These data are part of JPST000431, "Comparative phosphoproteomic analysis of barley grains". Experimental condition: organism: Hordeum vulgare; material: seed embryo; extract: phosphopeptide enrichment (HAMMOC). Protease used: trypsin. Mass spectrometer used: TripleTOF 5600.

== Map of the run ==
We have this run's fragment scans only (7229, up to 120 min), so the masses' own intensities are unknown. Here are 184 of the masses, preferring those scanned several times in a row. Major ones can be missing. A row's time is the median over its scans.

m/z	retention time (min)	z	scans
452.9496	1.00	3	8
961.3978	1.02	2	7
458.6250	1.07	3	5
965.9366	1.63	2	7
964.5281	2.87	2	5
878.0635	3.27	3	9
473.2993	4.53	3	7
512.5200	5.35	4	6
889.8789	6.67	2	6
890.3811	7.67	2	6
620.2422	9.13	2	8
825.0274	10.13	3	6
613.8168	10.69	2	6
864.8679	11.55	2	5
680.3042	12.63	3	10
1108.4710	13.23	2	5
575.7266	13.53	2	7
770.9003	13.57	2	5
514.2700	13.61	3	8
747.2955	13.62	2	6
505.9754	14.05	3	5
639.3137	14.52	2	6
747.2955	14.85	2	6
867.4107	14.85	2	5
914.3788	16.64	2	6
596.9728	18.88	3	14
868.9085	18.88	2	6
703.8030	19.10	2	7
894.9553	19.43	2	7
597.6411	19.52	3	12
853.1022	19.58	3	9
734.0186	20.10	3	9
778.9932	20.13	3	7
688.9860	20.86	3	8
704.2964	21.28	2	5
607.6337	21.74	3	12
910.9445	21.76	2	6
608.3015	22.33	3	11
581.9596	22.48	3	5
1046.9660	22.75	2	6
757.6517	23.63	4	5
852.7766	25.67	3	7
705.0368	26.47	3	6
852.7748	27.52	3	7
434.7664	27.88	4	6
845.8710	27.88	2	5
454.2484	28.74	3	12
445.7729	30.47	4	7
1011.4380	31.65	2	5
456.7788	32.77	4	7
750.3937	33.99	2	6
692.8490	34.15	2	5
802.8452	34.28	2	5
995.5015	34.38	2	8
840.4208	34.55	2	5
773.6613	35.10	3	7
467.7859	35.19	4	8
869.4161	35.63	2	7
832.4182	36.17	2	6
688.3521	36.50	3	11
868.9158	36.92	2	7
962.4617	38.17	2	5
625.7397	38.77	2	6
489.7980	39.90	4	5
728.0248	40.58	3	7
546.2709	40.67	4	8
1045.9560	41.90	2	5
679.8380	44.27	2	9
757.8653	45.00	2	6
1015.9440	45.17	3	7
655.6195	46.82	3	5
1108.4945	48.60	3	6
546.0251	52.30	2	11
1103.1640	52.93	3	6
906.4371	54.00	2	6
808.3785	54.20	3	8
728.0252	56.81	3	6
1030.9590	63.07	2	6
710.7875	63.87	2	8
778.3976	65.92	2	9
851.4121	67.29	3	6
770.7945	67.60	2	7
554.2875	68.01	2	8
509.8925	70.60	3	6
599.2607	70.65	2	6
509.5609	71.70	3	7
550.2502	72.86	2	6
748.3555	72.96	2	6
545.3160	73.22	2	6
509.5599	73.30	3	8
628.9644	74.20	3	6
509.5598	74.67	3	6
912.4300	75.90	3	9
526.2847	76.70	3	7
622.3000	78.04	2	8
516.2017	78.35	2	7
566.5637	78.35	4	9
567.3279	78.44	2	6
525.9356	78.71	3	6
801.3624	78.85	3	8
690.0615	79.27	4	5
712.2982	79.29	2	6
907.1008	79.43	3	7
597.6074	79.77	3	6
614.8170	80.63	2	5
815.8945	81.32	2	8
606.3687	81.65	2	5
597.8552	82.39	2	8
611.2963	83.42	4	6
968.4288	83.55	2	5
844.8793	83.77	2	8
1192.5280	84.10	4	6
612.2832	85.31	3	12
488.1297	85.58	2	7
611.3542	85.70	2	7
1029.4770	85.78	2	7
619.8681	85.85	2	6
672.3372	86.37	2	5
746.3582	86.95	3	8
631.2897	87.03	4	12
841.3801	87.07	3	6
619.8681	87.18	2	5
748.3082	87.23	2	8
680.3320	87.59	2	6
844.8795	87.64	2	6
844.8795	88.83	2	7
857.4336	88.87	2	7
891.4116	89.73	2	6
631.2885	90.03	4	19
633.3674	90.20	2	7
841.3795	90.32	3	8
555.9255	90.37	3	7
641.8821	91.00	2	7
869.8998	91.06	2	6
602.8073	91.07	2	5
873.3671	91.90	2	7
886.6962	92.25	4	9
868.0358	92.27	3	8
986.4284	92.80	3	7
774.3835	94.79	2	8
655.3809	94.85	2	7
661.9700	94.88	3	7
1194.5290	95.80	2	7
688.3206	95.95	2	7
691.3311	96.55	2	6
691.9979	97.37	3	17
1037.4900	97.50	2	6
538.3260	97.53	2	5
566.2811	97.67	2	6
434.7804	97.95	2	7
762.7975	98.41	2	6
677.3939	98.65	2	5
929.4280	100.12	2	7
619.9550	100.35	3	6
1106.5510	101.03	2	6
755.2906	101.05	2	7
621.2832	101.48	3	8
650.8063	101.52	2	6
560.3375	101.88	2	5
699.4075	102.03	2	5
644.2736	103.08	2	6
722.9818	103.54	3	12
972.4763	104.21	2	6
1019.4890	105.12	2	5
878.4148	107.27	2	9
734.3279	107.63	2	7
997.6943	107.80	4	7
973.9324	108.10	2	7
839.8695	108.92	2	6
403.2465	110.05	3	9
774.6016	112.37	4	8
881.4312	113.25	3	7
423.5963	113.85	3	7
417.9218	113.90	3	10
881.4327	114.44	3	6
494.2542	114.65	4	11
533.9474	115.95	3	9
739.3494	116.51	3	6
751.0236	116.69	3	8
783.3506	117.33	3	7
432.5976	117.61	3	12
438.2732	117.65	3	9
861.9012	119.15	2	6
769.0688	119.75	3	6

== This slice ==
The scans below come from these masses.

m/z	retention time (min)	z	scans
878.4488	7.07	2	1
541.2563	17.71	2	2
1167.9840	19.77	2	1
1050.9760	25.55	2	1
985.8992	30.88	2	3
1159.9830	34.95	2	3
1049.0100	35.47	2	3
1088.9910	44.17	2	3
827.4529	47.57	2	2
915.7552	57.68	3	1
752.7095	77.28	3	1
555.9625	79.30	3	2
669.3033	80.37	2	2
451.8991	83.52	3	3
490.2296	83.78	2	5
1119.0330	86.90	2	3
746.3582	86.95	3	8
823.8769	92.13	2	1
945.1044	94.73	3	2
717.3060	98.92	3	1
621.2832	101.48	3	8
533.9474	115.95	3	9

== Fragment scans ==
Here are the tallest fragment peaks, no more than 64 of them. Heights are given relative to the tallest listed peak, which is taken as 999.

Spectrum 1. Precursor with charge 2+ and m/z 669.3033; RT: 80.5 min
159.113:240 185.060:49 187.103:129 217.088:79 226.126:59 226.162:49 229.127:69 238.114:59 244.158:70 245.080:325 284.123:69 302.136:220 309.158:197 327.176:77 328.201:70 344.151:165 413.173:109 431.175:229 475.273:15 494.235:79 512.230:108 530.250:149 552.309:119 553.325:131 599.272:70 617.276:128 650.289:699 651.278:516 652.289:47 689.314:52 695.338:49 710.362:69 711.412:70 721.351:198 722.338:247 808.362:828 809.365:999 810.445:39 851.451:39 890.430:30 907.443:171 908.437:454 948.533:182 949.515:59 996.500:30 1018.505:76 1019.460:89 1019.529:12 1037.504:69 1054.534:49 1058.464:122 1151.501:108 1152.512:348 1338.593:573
Assignment: SVDEVSAPQT[Phospho]PK, probability 99%
Fragment ions: y5 650.289, y7 +SA 808.362, y8 +V 907.443, y10 +DE 1151.501, b3 +SVD 302.136, b4 +E 431.175, b5 +V 530.250, b6 +S 617.276, y5-H3PO4 552.309, y9-NH3 1019.460, b3-H2O 284.123, b4-H2O 413.173, b5-H2O 512.230, b6-H2O 599.272, a2 159.113

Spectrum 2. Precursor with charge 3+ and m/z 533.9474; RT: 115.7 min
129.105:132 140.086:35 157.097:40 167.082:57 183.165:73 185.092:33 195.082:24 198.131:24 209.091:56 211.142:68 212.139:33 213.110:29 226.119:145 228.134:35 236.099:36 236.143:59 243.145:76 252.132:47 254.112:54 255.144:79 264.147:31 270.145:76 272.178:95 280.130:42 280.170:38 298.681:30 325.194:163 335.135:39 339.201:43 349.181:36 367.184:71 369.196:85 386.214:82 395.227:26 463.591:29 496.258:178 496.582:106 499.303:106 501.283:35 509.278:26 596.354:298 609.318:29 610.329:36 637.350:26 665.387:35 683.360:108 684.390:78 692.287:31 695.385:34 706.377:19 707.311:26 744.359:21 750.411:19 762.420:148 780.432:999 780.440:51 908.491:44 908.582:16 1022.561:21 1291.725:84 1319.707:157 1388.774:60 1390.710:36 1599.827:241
Assignment: IPS[Phospho]SINKPSPINPR, probability 50% or IPSS[Phospho]INKPSPINPR, probability 25% or IPSSINKPS[Phospho]PINPR, probability 25%
Same sequence; the site is what is uncertain.
Fragment ions for the first candidate: y3 +NPR 386.214, y4 +I 499.303, y5 +P 596.354, y5 2+ 298.681, y7 +PS 780.440, y9 +NK 1022.561, b2 +IP 211.142, y2-NH3 255.144, y7-H2O 762.420, y12-H3PO4 1291.725, y13-H3PO4 1388.774, b3-H3PO4 280.170, p-H3PO4 3+ 501.283, p 1599.827, internal-PSPIN 509.278, internal-PS[Phospho]SINK 707.311

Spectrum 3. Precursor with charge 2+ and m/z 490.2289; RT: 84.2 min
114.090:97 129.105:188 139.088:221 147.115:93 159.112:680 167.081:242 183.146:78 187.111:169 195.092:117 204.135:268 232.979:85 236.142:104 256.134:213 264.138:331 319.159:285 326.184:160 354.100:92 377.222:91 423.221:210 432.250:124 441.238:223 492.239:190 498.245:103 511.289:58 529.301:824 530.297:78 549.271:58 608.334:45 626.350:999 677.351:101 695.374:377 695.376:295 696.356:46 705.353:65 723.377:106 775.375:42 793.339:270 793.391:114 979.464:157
Assignment: SVS[Phospho]PPLDGK, probability 99%
Fragment ions: y1 +K 147.115, y2 +G 204.135, y3 +D 319.159, y4 +L 432.250, y5 +P 529.301, y6 +P 626.350, y7 +S[Phospho] 793.339, b2 +SV 187.111, b3 +S[Phospho] 354.100, y5-H2O 511.289, y6-H2O 608.334, y7-H3PO4 695.374, b3-H3PO4 256.134, a2 159.112, p-H3PO4 2+ 441.238

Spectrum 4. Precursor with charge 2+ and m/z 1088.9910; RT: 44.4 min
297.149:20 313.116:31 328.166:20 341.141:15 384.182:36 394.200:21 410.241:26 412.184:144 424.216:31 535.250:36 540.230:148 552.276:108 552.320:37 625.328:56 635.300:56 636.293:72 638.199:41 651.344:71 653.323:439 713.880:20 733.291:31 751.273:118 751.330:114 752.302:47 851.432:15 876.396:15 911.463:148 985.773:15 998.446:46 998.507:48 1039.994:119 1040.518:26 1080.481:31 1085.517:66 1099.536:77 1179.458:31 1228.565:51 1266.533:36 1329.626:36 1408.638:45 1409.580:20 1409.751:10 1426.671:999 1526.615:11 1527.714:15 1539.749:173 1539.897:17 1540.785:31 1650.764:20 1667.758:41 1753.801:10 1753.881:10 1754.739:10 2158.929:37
Assignment: AGDS[Phospho]VQLPTETSPYVQYNK, probability 99%
Fragment ions: y3 +YNK 424.216, y4 +Q 552.276, y5 +V 651.344, y7 +PY 911.463, y8 +S 998.507, y9 +T 1099.536, y10 +E 1228.565, y11 +T 1329.626, y12 +P 1426.671, y13 +L 1539.749, b12 1266.533, b14 +PY 1526.615, b16 +VQ 1753.801, y4-NH3 535.250, b4-H3PO4 313.116, b5-H3PO4 412.184, b7-H3PO4 653.323, b7-H2O 733.291, b9-H3PO4 851.432, b15-H3PO4 1527.714, p-H3PO4 2+ 1039.994, p-NH3 2+ 1080.481

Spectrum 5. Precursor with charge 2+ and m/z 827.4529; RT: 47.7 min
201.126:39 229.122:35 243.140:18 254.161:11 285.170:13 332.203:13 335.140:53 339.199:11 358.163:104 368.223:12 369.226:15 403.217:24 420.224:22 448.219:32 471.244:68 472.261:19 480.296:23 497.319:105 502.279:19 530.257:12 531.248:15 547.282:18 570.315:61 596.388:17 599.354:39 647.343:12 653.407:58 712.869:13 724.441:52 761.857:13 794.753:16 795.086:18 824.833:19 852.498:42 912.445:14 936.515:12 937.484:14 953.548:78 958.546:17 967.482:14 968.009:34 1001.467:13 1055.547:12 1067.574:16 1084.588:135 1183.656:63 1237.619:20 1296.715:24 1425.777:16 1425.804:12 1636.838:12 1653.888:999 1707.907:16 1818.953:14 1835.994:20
Assignment: DIELVMTQAGVPRPK, probability 99%
Fragment ions: y4 497.319, y5 +V 596.388, y6 +G 653.407, y7 +A 724.441, y8 +Q 852.498, y9 +T 953.548, y10 +M 1084.588, y11 +V 1183.656, y13 +EL 1425.777, b2 +DI 229.122, b3 +E 358.163, b4 +L 471.244, b5 +V 570.315, y4-NH3 480.296, y9-NH3 936.515, y10-NH3 1067.574, b8-H2O 912.445, b12-NH3 1237.619, a2 201.126, p 1653.888

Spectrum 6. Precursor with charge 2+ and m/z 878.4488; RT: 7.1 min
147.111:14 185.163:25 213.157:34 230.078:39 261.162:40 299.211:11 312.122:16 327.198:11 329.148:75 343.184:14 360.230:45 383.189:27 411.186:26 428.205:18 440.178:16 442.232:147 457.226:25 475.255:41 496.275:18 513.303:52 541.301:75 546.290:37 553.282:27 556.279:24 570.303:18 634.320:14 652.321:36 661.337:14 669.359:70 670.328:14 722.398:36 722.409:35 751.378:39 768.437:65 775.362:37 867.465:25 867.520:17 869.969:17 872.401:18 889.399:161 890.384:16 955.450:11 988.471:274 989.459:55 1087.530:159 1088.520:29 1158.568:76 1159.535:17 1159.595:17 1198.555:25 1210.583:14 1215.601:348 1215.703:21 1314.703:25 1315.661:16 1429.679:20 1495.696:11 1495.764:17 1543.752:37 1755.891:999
Assignment: LVNDVGAVVNNDADVNK, probability 99%
Fragment ions: y1 +K 147.111, y3 +VN 360.230, y4 +D 475.255, y5 +A 546.290, y7 +ND 775.362, y8 +N 889.399, y9 +V 988.471, y10 +V 1087.530, y11 +A 1158.568, y12 +G 1215.601, y14 +DV 1429.679, y15 +N 1543.752, b2 +LV 213.157, b3 +N 327.198, b4 +D 442.232, b5 +V 541.301, b7 +GA 669.359, b8 +V 768.437, b12 1210.583, b15 +ADV 1495.764, y12-NH3 1198.555, b7-NH3 652.321, a2 185.163, a3 299.211, a5 513.303, p 1755.891, internal-ND 230.078, internal-VND 329.148

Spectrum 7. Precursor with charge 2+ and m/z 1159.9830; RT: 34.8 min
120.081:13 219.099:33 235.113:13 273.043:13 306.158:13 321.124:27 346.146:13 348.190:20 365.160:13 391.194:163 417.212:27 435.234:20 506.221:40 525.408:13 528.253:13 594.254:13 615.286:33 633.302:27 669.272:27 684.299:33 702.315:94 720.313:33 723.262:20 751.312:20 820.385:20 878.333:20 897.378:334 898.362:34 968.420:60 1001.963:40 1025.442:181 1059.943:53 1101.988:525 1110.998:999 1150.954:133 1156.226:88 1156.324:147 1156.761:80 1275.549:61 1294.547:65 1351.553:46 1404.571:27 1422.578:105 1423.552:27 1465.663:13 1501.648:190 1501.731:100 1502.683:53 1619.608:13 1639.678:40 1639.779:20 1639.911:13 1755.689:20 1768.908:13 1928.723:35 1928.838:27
Assignment: TVFSESS[Phospho]PELHGAPMYDSER, probability 60% or TVFSES[Phospho]SPELHGAPMYDSER, probability 30% or TVFS[Phospho]ESSPELHGAPMYDSER, probability 10%
Same sequence; the site is what is uncertain.
Fragment ions for the first candidate: y3 +SER 391.194, y4 +D 506.221, y5 +Y 669.272, y7 +PM 897.378, y8 +A 968.420, y9 +G 1025.442, y13 1501.648, y15 +SS[Phospho] 1755.689, y18 2+ +FSE 1059.943, b3 +TVF 348.190, b11 1294.547, b12 +G 1351.553, b13 +A 1422.578, b4-H2O 417.212, b7-H3PO4 720.313, b13-H2O 1404.571, b14-H2O 2+ 751.312, b16-H2O 2+ 898.362, p-H3PO4 2+ 1110.998, internal-PMYDSE 723.262, Imm-F 120.081

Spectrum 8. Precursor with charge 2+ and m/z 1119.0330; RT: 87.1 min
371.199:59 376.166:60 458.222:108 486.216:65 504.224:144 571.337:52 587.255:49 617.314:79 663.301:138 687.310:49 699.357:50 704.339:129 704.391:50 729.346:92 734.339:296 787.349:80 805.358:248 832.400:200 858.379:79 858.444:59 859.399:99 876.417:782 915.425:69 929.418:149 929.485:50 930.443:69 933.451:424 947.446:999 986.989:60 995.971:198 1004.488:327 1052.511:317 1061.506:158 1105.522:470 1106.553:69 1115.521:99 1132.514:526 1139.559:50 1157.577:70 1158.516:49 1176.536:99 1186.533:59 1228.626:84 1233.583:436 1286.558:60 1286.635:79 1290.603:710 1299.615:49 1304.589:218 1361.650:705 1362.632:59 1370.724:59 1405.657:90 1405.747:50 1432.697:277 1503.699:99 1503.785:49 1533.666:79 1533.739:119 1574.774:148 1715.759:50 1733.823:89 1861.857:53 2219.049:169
Assignment: FTAEDVAAAAGGATATGASLQEID, probability 99%
Fragment ions: y3 +EID 376.166, y4 +Q 504.224, y5 +L 617.314, y6 +S 704.339, y8 +GA 832.400, y9 +T 933.451, y11 +TA 1105.522, y14 +GGA 1290.603, y15 +A 1361.650, y16 +A 1432.697, y17 +A 1503.699, y18 +A 1574.774, b6 663.301, b7 +A 734.339, b8 +A 805.358, b9 +A 876.417, b10 +A 947.446, b11 +G 1004.488, b12 +G 1061.506, b13 +A 1132.514, b14 +T 1233.583, b15 +A 1304.589, b16 +T 1405.657, b18 +GA 1533.739, b20 +SL 1733.823, b21 +Q 1861.857, y4-H2O 486.216, y6-NH3 687.310, y9-H2O 915.425, b8-H2O 787.349, b10-H2O 929.418, internal-SLQE 458.222

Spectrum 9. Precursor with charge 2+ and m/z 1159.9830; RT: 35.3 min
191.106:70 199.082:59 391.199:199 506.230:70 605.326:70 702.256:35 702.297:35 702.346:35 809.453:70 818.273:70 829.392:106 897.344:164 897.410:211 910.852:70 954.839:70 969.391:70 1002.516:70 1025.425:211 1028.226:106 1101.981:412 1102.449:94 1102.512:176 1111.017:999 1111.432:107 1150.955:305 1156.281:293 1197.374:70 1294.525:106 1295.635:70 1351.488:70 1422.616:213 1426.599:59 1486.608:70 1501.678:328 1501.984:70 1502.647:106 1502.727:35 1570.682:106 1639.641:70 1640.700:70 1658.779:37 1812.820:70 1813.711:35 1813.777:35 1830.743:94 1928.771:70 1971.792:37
Assignment: TVFSESS[Phospho]PELHGAPMYDSER, probability 65% or TVFS[Phospho]ESSPELHGAPMYDSER, probability 10% or TVFSES[Phospho]SPELHGAPMYDSER, probability 10% or T[Phospho]VFSESSPELHGAPMYDSER, probability 5%
Same sequence; the site is what is uncertain.
Fragment ions for the first candidate: y3 +SER 391.199, y4 +D 506.230, y9 1025.425, y13 1501.678, y17 1971.792, b11 1294.525, b13 +GA 1422.616, b16 +PMY 1813.777, b17 +D 1928.771, y14-H3PO4 1570.682, b8-H2O 897.344, p-H3PO4 2+ 1111.017

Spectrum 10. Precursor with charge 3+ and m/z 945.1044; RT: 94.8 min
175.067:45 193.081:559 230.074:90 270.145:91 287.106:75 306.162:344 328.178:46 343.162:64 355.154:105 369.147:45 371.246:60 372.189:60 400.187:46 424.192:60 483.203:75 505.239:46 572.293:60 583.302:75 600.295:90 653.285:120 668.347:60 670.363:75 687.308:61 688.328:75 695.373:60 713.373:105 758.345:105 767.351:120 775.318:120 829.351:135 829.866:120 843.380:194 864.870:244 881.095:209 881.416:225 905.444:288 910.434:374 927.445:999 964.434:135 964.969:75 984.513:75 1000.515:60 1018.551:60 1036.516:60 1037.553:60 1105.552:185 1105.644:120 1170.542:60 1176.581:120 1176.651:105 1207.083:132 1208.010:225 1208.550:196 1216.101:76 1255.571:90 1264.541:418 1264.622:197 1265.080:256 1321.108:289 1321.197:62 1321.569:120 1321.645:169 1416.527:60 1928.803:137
Assignment: SAQQHTNQS[Phospho]PEQQLASLSLNDGLISS, probability 85%
Fragment ions: y2 +SS 193.081, y3 +I 306.162, y9 905.444, y10 +L 1018.551, y11 +S 1105.552, y12 +A 1176.581, b6 653.285, b7 +N 767.351, b12 1416.527, b14 2+ +QL 829.351, b15 2+ +A 864.870, b17 +SL 1928.803, b22 2+ 1208.010, b24 2+ +LI 1321.108, y2-H2O 175.067, y7-NH3 688.328, y10-H2O 1000.515, y23-H2O 2+ 1265.080, b9-H3PO4 964.434, b23-H2O 2+ 1255.571, internal-LND 343.162

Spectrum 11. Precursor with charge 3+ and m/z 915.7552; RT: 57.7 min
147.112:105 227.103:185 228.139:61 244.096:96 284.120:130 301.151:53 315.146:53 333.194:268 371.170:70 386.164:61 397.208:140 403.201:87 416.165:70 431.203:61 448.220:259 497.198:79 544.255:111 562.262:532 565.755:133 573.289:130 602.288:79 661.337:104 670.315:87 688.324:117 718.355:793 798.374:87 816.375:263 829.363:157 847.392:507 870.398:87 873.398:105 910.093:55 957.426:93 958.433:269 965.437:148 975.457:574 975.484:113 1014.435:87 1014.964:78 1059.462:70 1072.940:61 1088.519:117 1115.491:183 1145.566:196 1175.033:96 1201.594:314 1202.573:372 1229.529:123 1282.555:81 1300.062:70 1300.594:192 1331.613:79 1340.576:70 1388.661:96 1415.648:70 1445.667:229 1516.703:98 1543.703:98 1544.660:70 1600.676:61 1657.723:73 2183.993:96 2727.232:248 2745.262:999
Assignment: GLPEGFSGAGGNANAGGEGGLQEGVNDWK, probability 99%
Fragment ions: y1 +K 147.112, y2 +W 333.194, y3 +D 448.220, y4 +N 562.262, y5 +V 661.337, y6 +G 718.355, y7 +E 847.392, y8 +Q 975.457, y9 +L 1088.519, y10 +G 1145.566, y10 2+ 573.289, y11 +G 1202.573, y12 +E 1331.613, y13 +G 1388.661, y14 +G 1445.667, y15 +A 1516.703, y20 2+ 965.437, y25 2+ 1175.033, b4 397.208, b7 +GFS 688.324, b9 +GA 816.375, b10 +G 873.398, b13 +GNA 1115.491, b15 +NA 1300.594, b18 +GGE 1543.703, b19 +G 1600.676, b20 +G 1657.723, b25 2183.993, y4-H2O 544.255, y8-H2O 957.426, y8-NH3 958.433, b7-H2O 670.315, b9-H2O 798.374, b16-NH3 1340.576, p-NH3 3+ 910.093, p 2745.262, internal-PE 227.103, internal-NANA 371.170, internal-GVND 386.164

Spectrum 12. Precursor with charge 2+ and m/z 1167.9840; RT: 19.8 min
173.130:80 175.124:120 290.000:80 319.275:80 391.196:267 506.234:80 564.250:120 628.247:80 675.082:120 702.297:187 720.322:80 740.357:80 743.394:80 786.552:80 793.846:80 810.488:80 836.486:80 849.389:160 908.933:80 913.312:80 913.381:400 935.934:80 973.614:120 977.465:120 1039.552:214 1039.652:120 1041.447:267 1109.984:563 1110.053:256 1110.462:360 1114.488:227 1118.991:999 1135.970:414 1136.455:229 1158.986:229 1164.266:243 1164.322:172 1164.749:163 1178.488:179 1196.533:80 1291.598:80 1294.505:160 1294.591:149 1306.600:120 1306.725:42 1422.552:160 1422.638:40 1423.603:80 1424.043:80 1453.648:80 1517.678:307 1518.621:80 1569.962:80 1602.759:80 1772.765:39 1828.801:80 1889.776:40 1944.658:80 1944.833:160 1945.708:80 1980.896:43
Assignment: TVFSESS[Phospho]PELHGAPM[Oxidation]YDSER, probability 60% or T[Phospho]VFSESSPELHGAPM[Oxidation]YDSER, probability 15% or TVFS[Phospho]ESSPELHGAPM[Oxidation]YDSER, probability 5% or TVFSES[Phospho]SPELHGAPM[Oxidation]YDSER, probability 5%
Same sequence; the site is what is uncertain.
Fragment ions for the first candidate: y1 +R 175.124, y3 +SE 391.196, y4 +D 506.234, y7 +PM[Oxidation]Y 913.381, y9 +GA 1041.447, y10 +H 1178.488, y11 +L 1291.598, y13 +PE 1517.678, y12-NH3 2+ 702.297, y14-H3PO4 2+ 793.846, y17-H3PO4 1889.776, b7-H3PO4 720.322, a2 173.130, p-H3PO4 2+ 1118.991, p-H2O 2+ 1158.986

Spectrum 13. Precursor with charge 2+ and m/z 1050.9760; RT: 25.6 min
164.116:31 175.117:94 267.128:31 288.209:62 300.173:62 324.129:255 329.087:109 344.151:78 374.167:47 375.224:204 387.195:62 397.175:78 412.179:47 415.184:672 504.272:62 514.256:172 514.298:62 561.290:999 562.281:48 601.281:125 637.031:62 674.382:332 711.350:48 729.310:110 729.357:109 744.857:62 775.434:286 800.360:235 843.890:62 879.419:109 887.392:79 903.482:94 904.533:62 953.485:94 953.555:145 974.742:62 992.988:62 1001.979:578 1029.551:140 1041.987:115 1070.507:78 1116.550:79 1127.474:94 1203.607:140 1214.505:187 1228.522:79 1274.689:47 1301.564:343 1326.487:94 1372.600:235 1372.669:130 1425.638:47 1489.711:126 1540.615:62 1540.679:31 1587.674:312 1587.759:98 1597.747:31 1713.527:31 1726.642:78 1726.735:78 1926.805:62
Assignment: DVEAVSQASSGS[Phospho]GATLGESLR, probability 65% or DVEAVSQASS[Phospho]GSGATLGESLR, probability 30%
Same sequence; the site is what is uncertain.
Fragment ions for the first candidate: y1 +R 175.117, y4 +ESL 504.272, y5 +G 561.290, y6 +L 674.382, y7 +T 775.434, y9 +GA 903.482, y10 +S[Phospho] 1070.507, y13 +SSG 1301.564, y14 +A 1372.600, y16 +SQ 1587.674, y17 2+ +V 843.890, y18 2+ +A 879.419, b3 +DVE 344.151, b4 +A 415.184, b5 +V 514.256, b6 +S 601.281, b16 1540.679, b18 +GE 1726.735, b20 +SL 1926.805, y11-H3PO4 1029.551, y12-H3PO4 1116.550, y13-H3PO4 1203.607, y16-H3PO4 1489.711, b4-H2O 397.175, b14-H3PO4 1228.522, p-H3PO4 2+ 1001.979, p-H2O 2+ 1041.987, internal-SQAS 374.167

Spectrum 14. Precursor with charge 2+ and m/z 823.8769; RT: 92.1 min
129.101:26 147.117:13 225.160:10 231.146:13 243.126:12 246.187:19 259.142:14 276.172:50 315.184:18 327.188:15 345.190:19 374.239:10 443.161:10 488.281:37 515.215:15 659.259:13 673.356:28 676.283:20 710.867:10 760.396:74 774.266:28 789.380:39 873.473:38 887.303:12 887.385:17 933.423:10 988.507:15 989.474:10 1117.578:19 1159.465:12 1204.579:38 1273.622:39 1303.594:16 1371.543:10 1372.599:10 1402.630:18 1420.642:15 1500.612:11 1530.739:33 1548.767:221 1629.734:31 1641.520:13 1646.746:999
Assignment: KFS[Phospho]SEDISGQNQVK, probability 98%
Fragment ions: y3 +QVK 374.239, y4 +N 488.281, y6 +GQ 673.356, y7 +S 760.396, y8 +I 873.473, y9 +D 988.507, y11 +SE 1204.579, b2 +KF 276.172, b3 +S[Phospho] 443.161, b6 +SED 774.266, b10 1159.465, b13 +NQV 1500.612, y1-H2O 129.101, y12-H3PO4 1273.622, y13-H3PO4 1420.642, b2-NH3 259.142, b3-H3PO4 345.190, b6-H3PO4 676.283, b7-H3PO4 789.380, b9-H3PO4 933.423, b12-H3PO4 1303.594, p 1646.746

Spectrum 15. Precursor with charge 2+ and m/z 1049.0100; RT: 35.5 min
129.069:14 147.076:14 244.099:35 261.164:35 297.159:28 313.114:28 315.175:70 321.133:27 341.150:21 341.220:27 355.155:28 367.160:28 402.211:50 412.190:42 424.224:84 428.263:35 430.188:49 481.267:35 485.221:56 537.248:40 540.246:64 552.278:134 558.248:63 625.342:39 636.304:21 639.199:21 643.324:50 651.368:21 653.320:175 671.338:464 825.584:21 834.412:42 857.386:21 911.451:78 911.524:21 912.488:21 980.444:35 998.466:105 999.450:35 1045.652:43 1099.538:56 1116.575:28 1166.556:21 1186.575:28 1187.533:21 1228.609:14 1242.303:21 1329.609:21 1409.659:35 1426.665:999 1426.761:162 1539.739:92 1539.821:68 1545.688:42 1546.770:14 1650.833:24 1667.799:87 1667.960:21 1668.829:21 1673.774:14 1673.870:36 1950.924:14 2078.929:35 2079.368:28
Relative to scan 4, the neutral mass is about 79.96 Da lighter. Shared peaks include scan 4's y3, y4, y7, y11, y12 and y13. Shifted by that mass: that scan's b12 to 1186.575.
Assignment: AGDSVQLPTETSPYVQYNK, probability 99%
Fragment ions: y3 +YNK 424.224, y4 +Q 552.278, y7 +PYV 911.451, y11 1329.609, y12 +P 1426.665, y13 +L 1539.739, y14 +Q 1667.799, y14 2+ 834.412, b5 430.188, b6 +Q 558.248, b7 +L 671.338, b10 +PTE 998.466, b11 +T 1099.538, b12 +S 1186.575, b16 1673.774, b18 +YN 1950.924, y12-NH3 1409.659, y14-NH3 1650.833, b4-H2O 313.114, b5-H2O 412.190, b6-H2O 540.246, b7-H2O 653.320, b10-H2O 980.444

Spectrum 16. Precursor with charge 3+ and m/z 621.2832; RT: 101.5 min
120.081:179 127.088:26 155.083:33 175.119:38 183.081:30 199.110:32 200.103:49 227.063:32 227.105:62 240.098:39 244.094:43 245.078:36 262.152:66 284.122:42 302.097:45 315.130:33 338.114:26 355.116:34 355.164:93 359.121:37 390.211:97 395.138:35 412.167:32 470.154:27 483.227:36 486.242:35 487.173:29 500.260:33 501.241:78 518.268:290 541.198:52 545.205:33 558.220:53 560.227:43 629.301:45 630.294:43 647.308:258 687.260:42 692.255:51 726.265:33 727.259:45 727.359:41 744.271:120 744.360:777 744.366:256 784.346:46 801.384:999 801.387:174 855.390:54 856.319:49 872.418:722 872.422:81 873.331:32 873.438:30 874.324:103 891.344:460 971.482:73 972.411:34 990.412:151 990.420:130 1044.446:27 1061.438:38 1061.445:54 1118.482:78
Assignment: AQDQDEGFVAGPEQQSR, probability 99%
Fragment ions: y1 +R 175.119, y2 +S 262.152, y3 +Q 390.211, y4 +Q 518.268, y5 +E 647.308, y6 +P 744.366, y7 +G 801.384, y8 +A 872.422, y9 +V 971.482, y9 2+ 486.242, b2 +AQ 200.103, b3 +D 315.130, b5 +QD 558.220, b6 +E 687.260, b7 +G 744.271, b8 +F 891.344, b9 +V 990.420, b10 +A 1061.445, b11 +G 1118.482, y4-H2O 500.260, y4-NH3 501.241, y5-H2O 629.301, y5-NH3 630.294, y7-NH3 784.346, y8-NH3 855.390, b5-NH3 541.198, b7-H2O 726.265, b7-NH3 727.259, b8-H2O 873.331, b8-NH3 874.324, b9-H2O 972.411, b10-NH3 1044.446, internal-GP-CO 127.088, internal-GP 155.083, internal-PE 227.105, internal-QD 244.094, internal-DE 245.078, internal-GPE 284.122, internal-DEG 302.097, internal-PEQ 355.164, internal-DQD 359.121, Imm-F 120.081

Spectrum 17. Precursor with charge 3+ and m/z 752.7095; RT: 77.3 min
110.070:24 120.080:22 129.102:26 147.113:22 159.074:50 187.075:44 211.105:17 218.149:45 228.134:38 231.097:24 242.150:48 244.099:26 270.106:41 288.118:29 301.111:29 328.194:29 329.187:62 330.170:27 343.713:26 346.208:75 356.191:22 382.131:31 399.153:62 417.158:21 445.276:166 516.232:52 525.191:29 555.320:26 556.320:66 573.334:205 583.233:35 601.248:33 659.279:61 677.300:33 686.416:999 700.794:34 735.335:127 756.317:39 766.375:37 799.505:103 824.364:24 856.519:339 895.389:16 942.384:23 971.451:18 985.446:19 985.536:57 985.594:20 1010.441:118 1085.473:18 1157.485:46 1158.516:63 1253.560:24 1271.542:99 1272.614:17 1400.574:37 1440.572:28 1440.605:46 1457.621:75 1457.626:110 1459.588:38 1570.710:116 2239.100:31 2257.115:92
Assignment: DATEVIHEDFNEGIIQVQAK, probability 99%
Fragment ions: y1 +K 147.113, y2 +A 218.149, y3 +Q 346.208, y4 +V 445.276, y5 +Q 573.334, y6 +I 686.416, y6 2+ 343.713, y7 +I 799.505, y8 +G 856.519, b2 +DA 187.075, b3 +T 288.118, b4 +E 417.158, b5 +V 516.232, b7 +IH 766.375, b9 +ED 1010.441, b11 +FN 1271.542, b12 +E 1400.574, b12 2+ 700.794, b13 +G 1457.621, b14 +I 1570.710, y1-H2O 129.102, y3-NH3 329.187, y5-NH3 556.320, b3-H2O 270.106, b4-H2O 399.153, b11-H2O 1253.560, b13-NH3 1440.605, a2 159.074, internal-QV 228.134, internal-TE 231.097, internal-IQ 242.150, internal-QVQ 356.191, Imm-H 110.070, Imm-F 120.080

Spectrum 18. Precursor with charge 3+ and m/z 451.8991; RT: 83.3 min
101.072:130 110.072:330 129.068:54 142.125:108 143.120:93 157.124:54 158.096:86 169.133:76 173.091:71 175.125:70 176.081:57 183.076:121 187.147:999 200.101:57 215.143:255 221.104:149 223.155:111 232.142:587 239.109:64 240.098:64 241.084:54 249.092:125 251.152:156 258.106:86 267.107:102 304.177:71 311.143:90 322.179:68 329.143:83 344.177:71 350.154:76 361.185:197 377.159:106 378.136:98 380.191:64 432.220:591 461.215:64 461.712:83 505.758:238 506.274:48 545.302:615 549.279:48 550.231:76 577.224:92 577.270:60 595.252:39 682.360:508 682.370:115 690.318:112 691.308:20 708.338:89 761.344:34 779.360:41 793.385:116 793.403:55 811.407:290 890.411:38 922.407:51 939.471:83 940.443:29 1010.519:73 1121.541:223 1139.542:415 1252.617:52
Assignment: TLEAQEHLAEGR, probability 99%
Fragment ions: y2 +GR 232.142, y3 +E 361.185, y4 +A 432.220, y5 +L 545.302, y6 +H 682.360, y7 +E 811.407, y8 +Q 939.471, y9 +A 1010.519, y9 2+ 505.758, y10 +E 1139.542, y11 +L 1252.617, b3 +TLE 344.177, y7-H2O 793.403, y10-H2O 1121.541, a2 187.147, internal-HL-CO 223.155, internal-HL 251.152, internal-EH 267.107, internal-EAQ 329.143, internal-EHL 380.191, Imm-Q 101.072, Imm-H 110.072

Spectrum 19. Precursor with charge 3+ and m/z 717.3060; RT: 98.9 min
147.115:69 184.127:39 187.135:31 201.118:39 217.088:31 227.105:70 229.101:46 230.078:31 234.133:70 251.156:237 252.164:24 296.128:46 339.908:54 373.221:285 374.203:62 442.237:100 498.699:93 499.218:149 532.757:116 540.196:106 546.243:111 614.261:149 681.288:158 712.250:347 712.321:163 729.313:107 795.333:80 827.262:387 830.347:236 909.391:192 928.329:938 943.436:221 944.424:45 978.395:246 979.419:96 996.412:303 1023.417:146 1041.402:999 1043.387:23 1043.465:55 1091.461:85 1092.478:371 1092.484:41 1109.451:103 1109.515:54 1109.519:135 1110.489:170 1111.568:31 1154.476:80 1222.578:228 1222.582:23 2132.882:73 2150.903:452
Assignment: LHNSGGDGGNSILTDGDS[Phospho]PEK, probability 99%
Fragment ions: y1 +K 147.115, y4 +S[Phospho]PE 540.196, y6 +GD 712.250, y8 +TD 928.329, y9 +L 1041.402, y10 +I 1154.476, b7 681.288, b9 +GG 795.333, b10 +N 909.391, b11 +S 996.412, b12 +I 1109.515, b13 +L 1222.582, y4-H3PO4 442.237, y7-H3PO4 729.313, y8-H3PO4 830.347, y9-H3PO4 943.436, y9-H2O 1023.417, b11-H2O 978.395, b12-NH3 1092.478, b12-H2O 2+ 546.243, internal-GGD 230.078

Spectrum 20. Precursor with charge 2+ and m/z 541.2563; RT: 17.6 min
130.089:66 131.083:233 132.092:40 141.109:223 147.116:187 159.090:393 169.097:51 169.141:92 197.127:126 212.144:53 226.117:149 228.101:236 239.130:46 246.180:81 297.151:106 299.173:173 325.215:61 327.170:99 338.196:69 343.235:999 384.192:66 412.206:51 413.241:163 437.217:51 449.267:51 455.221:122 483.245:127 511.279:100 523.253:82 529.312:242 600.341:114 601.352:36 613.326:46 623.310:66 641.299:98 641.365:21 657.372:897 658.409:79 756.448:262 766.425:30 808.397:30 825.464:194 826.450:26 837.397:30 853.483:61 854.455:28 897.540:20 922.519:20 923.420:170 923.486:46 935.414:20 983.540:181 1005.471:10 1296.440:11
Assignment: SAS[Phospho]VGAWPVK, probability 90% or S[Phospho]ASVGAWPVK, probability 10%
Same sequence; the site is what is uncertain.
Fragment ions for the first candidate: y2 +VK 246.180, y3 +P 343.235, y4 +W 529.312, y5 +A 600.341, y6 +G 657.372, y7 +V 756.448, b9 935.414, y1-NH3 130.089, y8-H3PO4 825.464, y8-H3PO4 2+ 413.241, b3-H3PO4 228.101, b4-H3PO4 327.170, b5-H3PO4 384.192, b6-H3PO4 455.221, b7-H3PO4 641.299, a2 131.083, internal-PV 197.127, Imm-W 159.090

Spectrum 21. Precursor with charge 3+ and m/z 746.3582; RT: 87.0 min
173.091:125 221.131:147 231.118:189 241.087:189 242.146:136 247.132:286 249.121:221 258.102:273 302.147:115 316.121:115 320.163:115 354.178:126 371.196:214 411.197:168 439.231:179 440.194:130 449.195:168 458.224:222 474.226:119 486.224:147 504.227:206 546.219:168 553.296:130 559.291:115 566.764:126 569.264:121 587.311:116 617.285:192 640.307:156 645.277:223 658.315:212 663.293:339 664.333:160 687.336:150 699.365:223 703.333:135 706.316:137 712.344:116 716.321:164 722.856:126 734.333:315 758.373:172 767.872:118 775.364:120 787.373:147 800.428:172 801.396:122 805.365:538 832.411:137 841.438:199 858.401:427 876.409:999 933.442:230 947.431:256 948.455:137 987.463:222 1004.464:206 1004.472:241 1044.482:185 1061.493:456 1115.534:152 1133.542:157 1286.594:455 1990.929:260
The same neutral mass as scan 8, at another charge and at about the same time. The peaks in common include that scan's b8, b9, b10, b11, b12, y4, y8 and y9.
Assignment: FTAEDVAAAAGGATATGASLQEID, probability 99%
Fragment ions: y2 +ID 247.132, y4 +QE 504.227, y8 832.411, y9 +T 933.442, b2 +FT 249.121, b3 +A 320.163, b4 +E 449.195, b6 +DV 663.293, b7 +A 734.333, b8 +A 805.365, b9 +A 876.409, b10 +A 947.431, b11 +G 1004.472, b12 +G 1061.493, b22 1990.929, y4-H2O 486.224, y10-NH3 987.463, b3-H2O 302.147, b5-H2O 546.219, b6-H2O 645.277, b7-H2O 716.321, b8-H2O 787.373, b9-H2O 858.401, b15-H2O 1286.594, a2 221.131, internal-TA 173.091, internal-SLQE 458.224

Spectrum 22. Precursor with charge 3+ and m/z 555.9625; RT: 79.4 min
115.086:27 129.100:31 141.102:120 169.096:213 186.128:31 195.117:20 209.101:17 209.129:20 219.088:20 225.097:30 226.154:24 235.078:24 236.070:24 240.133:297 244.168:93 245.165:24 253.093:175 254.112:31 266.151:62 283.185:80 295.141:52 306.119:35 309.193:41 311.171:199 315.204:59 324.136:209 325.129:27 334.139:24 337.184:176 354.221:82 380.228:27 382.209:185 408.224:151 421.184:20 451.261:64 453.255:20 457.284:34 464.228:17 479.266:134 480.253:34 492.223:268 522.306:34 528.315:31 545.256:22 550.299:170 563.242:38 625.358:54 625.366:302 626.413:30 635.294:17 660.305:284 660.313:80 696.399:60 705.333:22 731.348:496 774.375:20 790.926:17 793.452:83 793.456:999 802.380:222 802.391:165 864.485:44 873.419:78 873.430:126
Assignment: DHAPAPAAAAPAPAAAAPK, probability 99%
Fragment ions: y2 +PK 244.168, y3 +A 315.204, y5 +AA 457.284, y6 +A 528.315, y7 +P 625.366, y8 +A 696.399, y9 +P 793.456, y10 +A 864.485, b2 +DH 253.093, b3 +A 324.136, b4 +P 421.184, b5 +A 492.223, b6 2+ +P 295.141, b7 +A 660.313, b8 +A 731.348, b9 +A 802.380, b10 +A 873.419, y2-H2O 226.154, b2-H2O 235.078, b3-H2O 306.119, a2 225.097, a5 464.228, internal-AP-CO 141.102, internal-AP 169.096, internal-APA 240.133, internal-PAP 266.151, internal-APAA 311.171, internal-PAAAA 382.209, internal-PAPAA 408.224

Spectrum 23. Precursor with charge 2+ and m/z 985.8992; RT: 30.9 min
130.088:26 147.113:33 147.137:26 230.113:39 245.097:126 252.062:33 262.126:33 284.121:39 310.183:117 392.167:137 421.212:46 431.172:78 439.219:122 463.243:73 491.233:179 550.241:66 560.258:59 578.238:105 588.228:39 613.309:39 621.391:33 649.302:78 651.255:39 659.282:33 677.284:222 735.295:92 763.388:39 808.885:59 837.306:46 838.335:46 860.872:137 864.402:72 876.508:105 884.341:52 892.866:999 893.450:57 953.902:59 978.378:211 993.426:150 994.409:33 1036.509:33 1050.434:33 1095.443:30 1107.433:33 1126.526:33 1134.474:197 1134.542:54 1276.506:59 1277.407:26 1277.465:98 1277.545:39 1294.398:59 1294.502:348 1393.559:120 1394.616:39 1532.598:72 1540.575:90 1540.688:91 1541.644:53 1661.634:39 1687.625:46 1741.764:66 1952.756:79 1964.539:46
Assignment: none found

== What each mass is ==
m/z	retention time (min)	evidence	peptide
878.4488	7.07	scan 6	LVNDVGAVVNNDADVNK
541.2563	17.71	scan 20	SAS[Phospho]VGAWPVK (site uncertain)
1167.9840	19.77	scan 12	TVFSESS[Phospho]PELHGAPM[Oxidation]YDSER (site uncertain)
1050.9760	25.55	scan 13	DVEAVSQASSGS[Phospho]GATLGESLR (site uncertain)
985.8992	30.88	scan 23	unlabelled
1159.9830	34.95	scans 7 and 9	TVFSESS[Phospho]PELHGAPMYDSER (site uncertain)
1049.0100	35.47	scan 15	AGDSVQLPTETSPYVQYNK
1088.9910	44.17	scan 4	AGDS[Phospho]VQLPTETSPYVQYNK
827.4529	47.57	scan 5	DIELVMTQAGVPRPK
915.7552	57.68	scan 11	GLPEGFSGAGGNANAGGEGGLQEGVNDWK
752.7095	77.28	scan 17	DATEVIHEDFNEGIIQVQAK
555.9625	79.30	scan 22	DHAPAPAAAAPAPAAAAPK
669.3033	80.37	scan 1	SVDEVSAPQT[Phospho]PK
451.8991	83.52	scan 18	TLEAQEHLAEGR
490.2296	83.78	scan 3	SVS[Phospho]PPLDGK
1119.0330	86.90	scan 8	FTAEDVAAAAGGATATGASLQEID
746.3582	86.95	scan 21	FTAEDVAAAAGGATATGASLQEID
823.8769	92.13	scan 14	KFS[Phospho]SEDISGQNQVK
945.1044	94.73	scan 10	SAQQHTNQS[Phospho]PEQQLASLSLNDGLISS
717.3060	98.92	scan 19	LHNSGGDGGNSILTDGDS[Phospho]PEK
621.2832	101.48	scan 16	AQDQDEGFVAGPEQQSR
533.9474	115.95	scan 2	IPS[Phospho]SINKPSPINPR (site uncertain)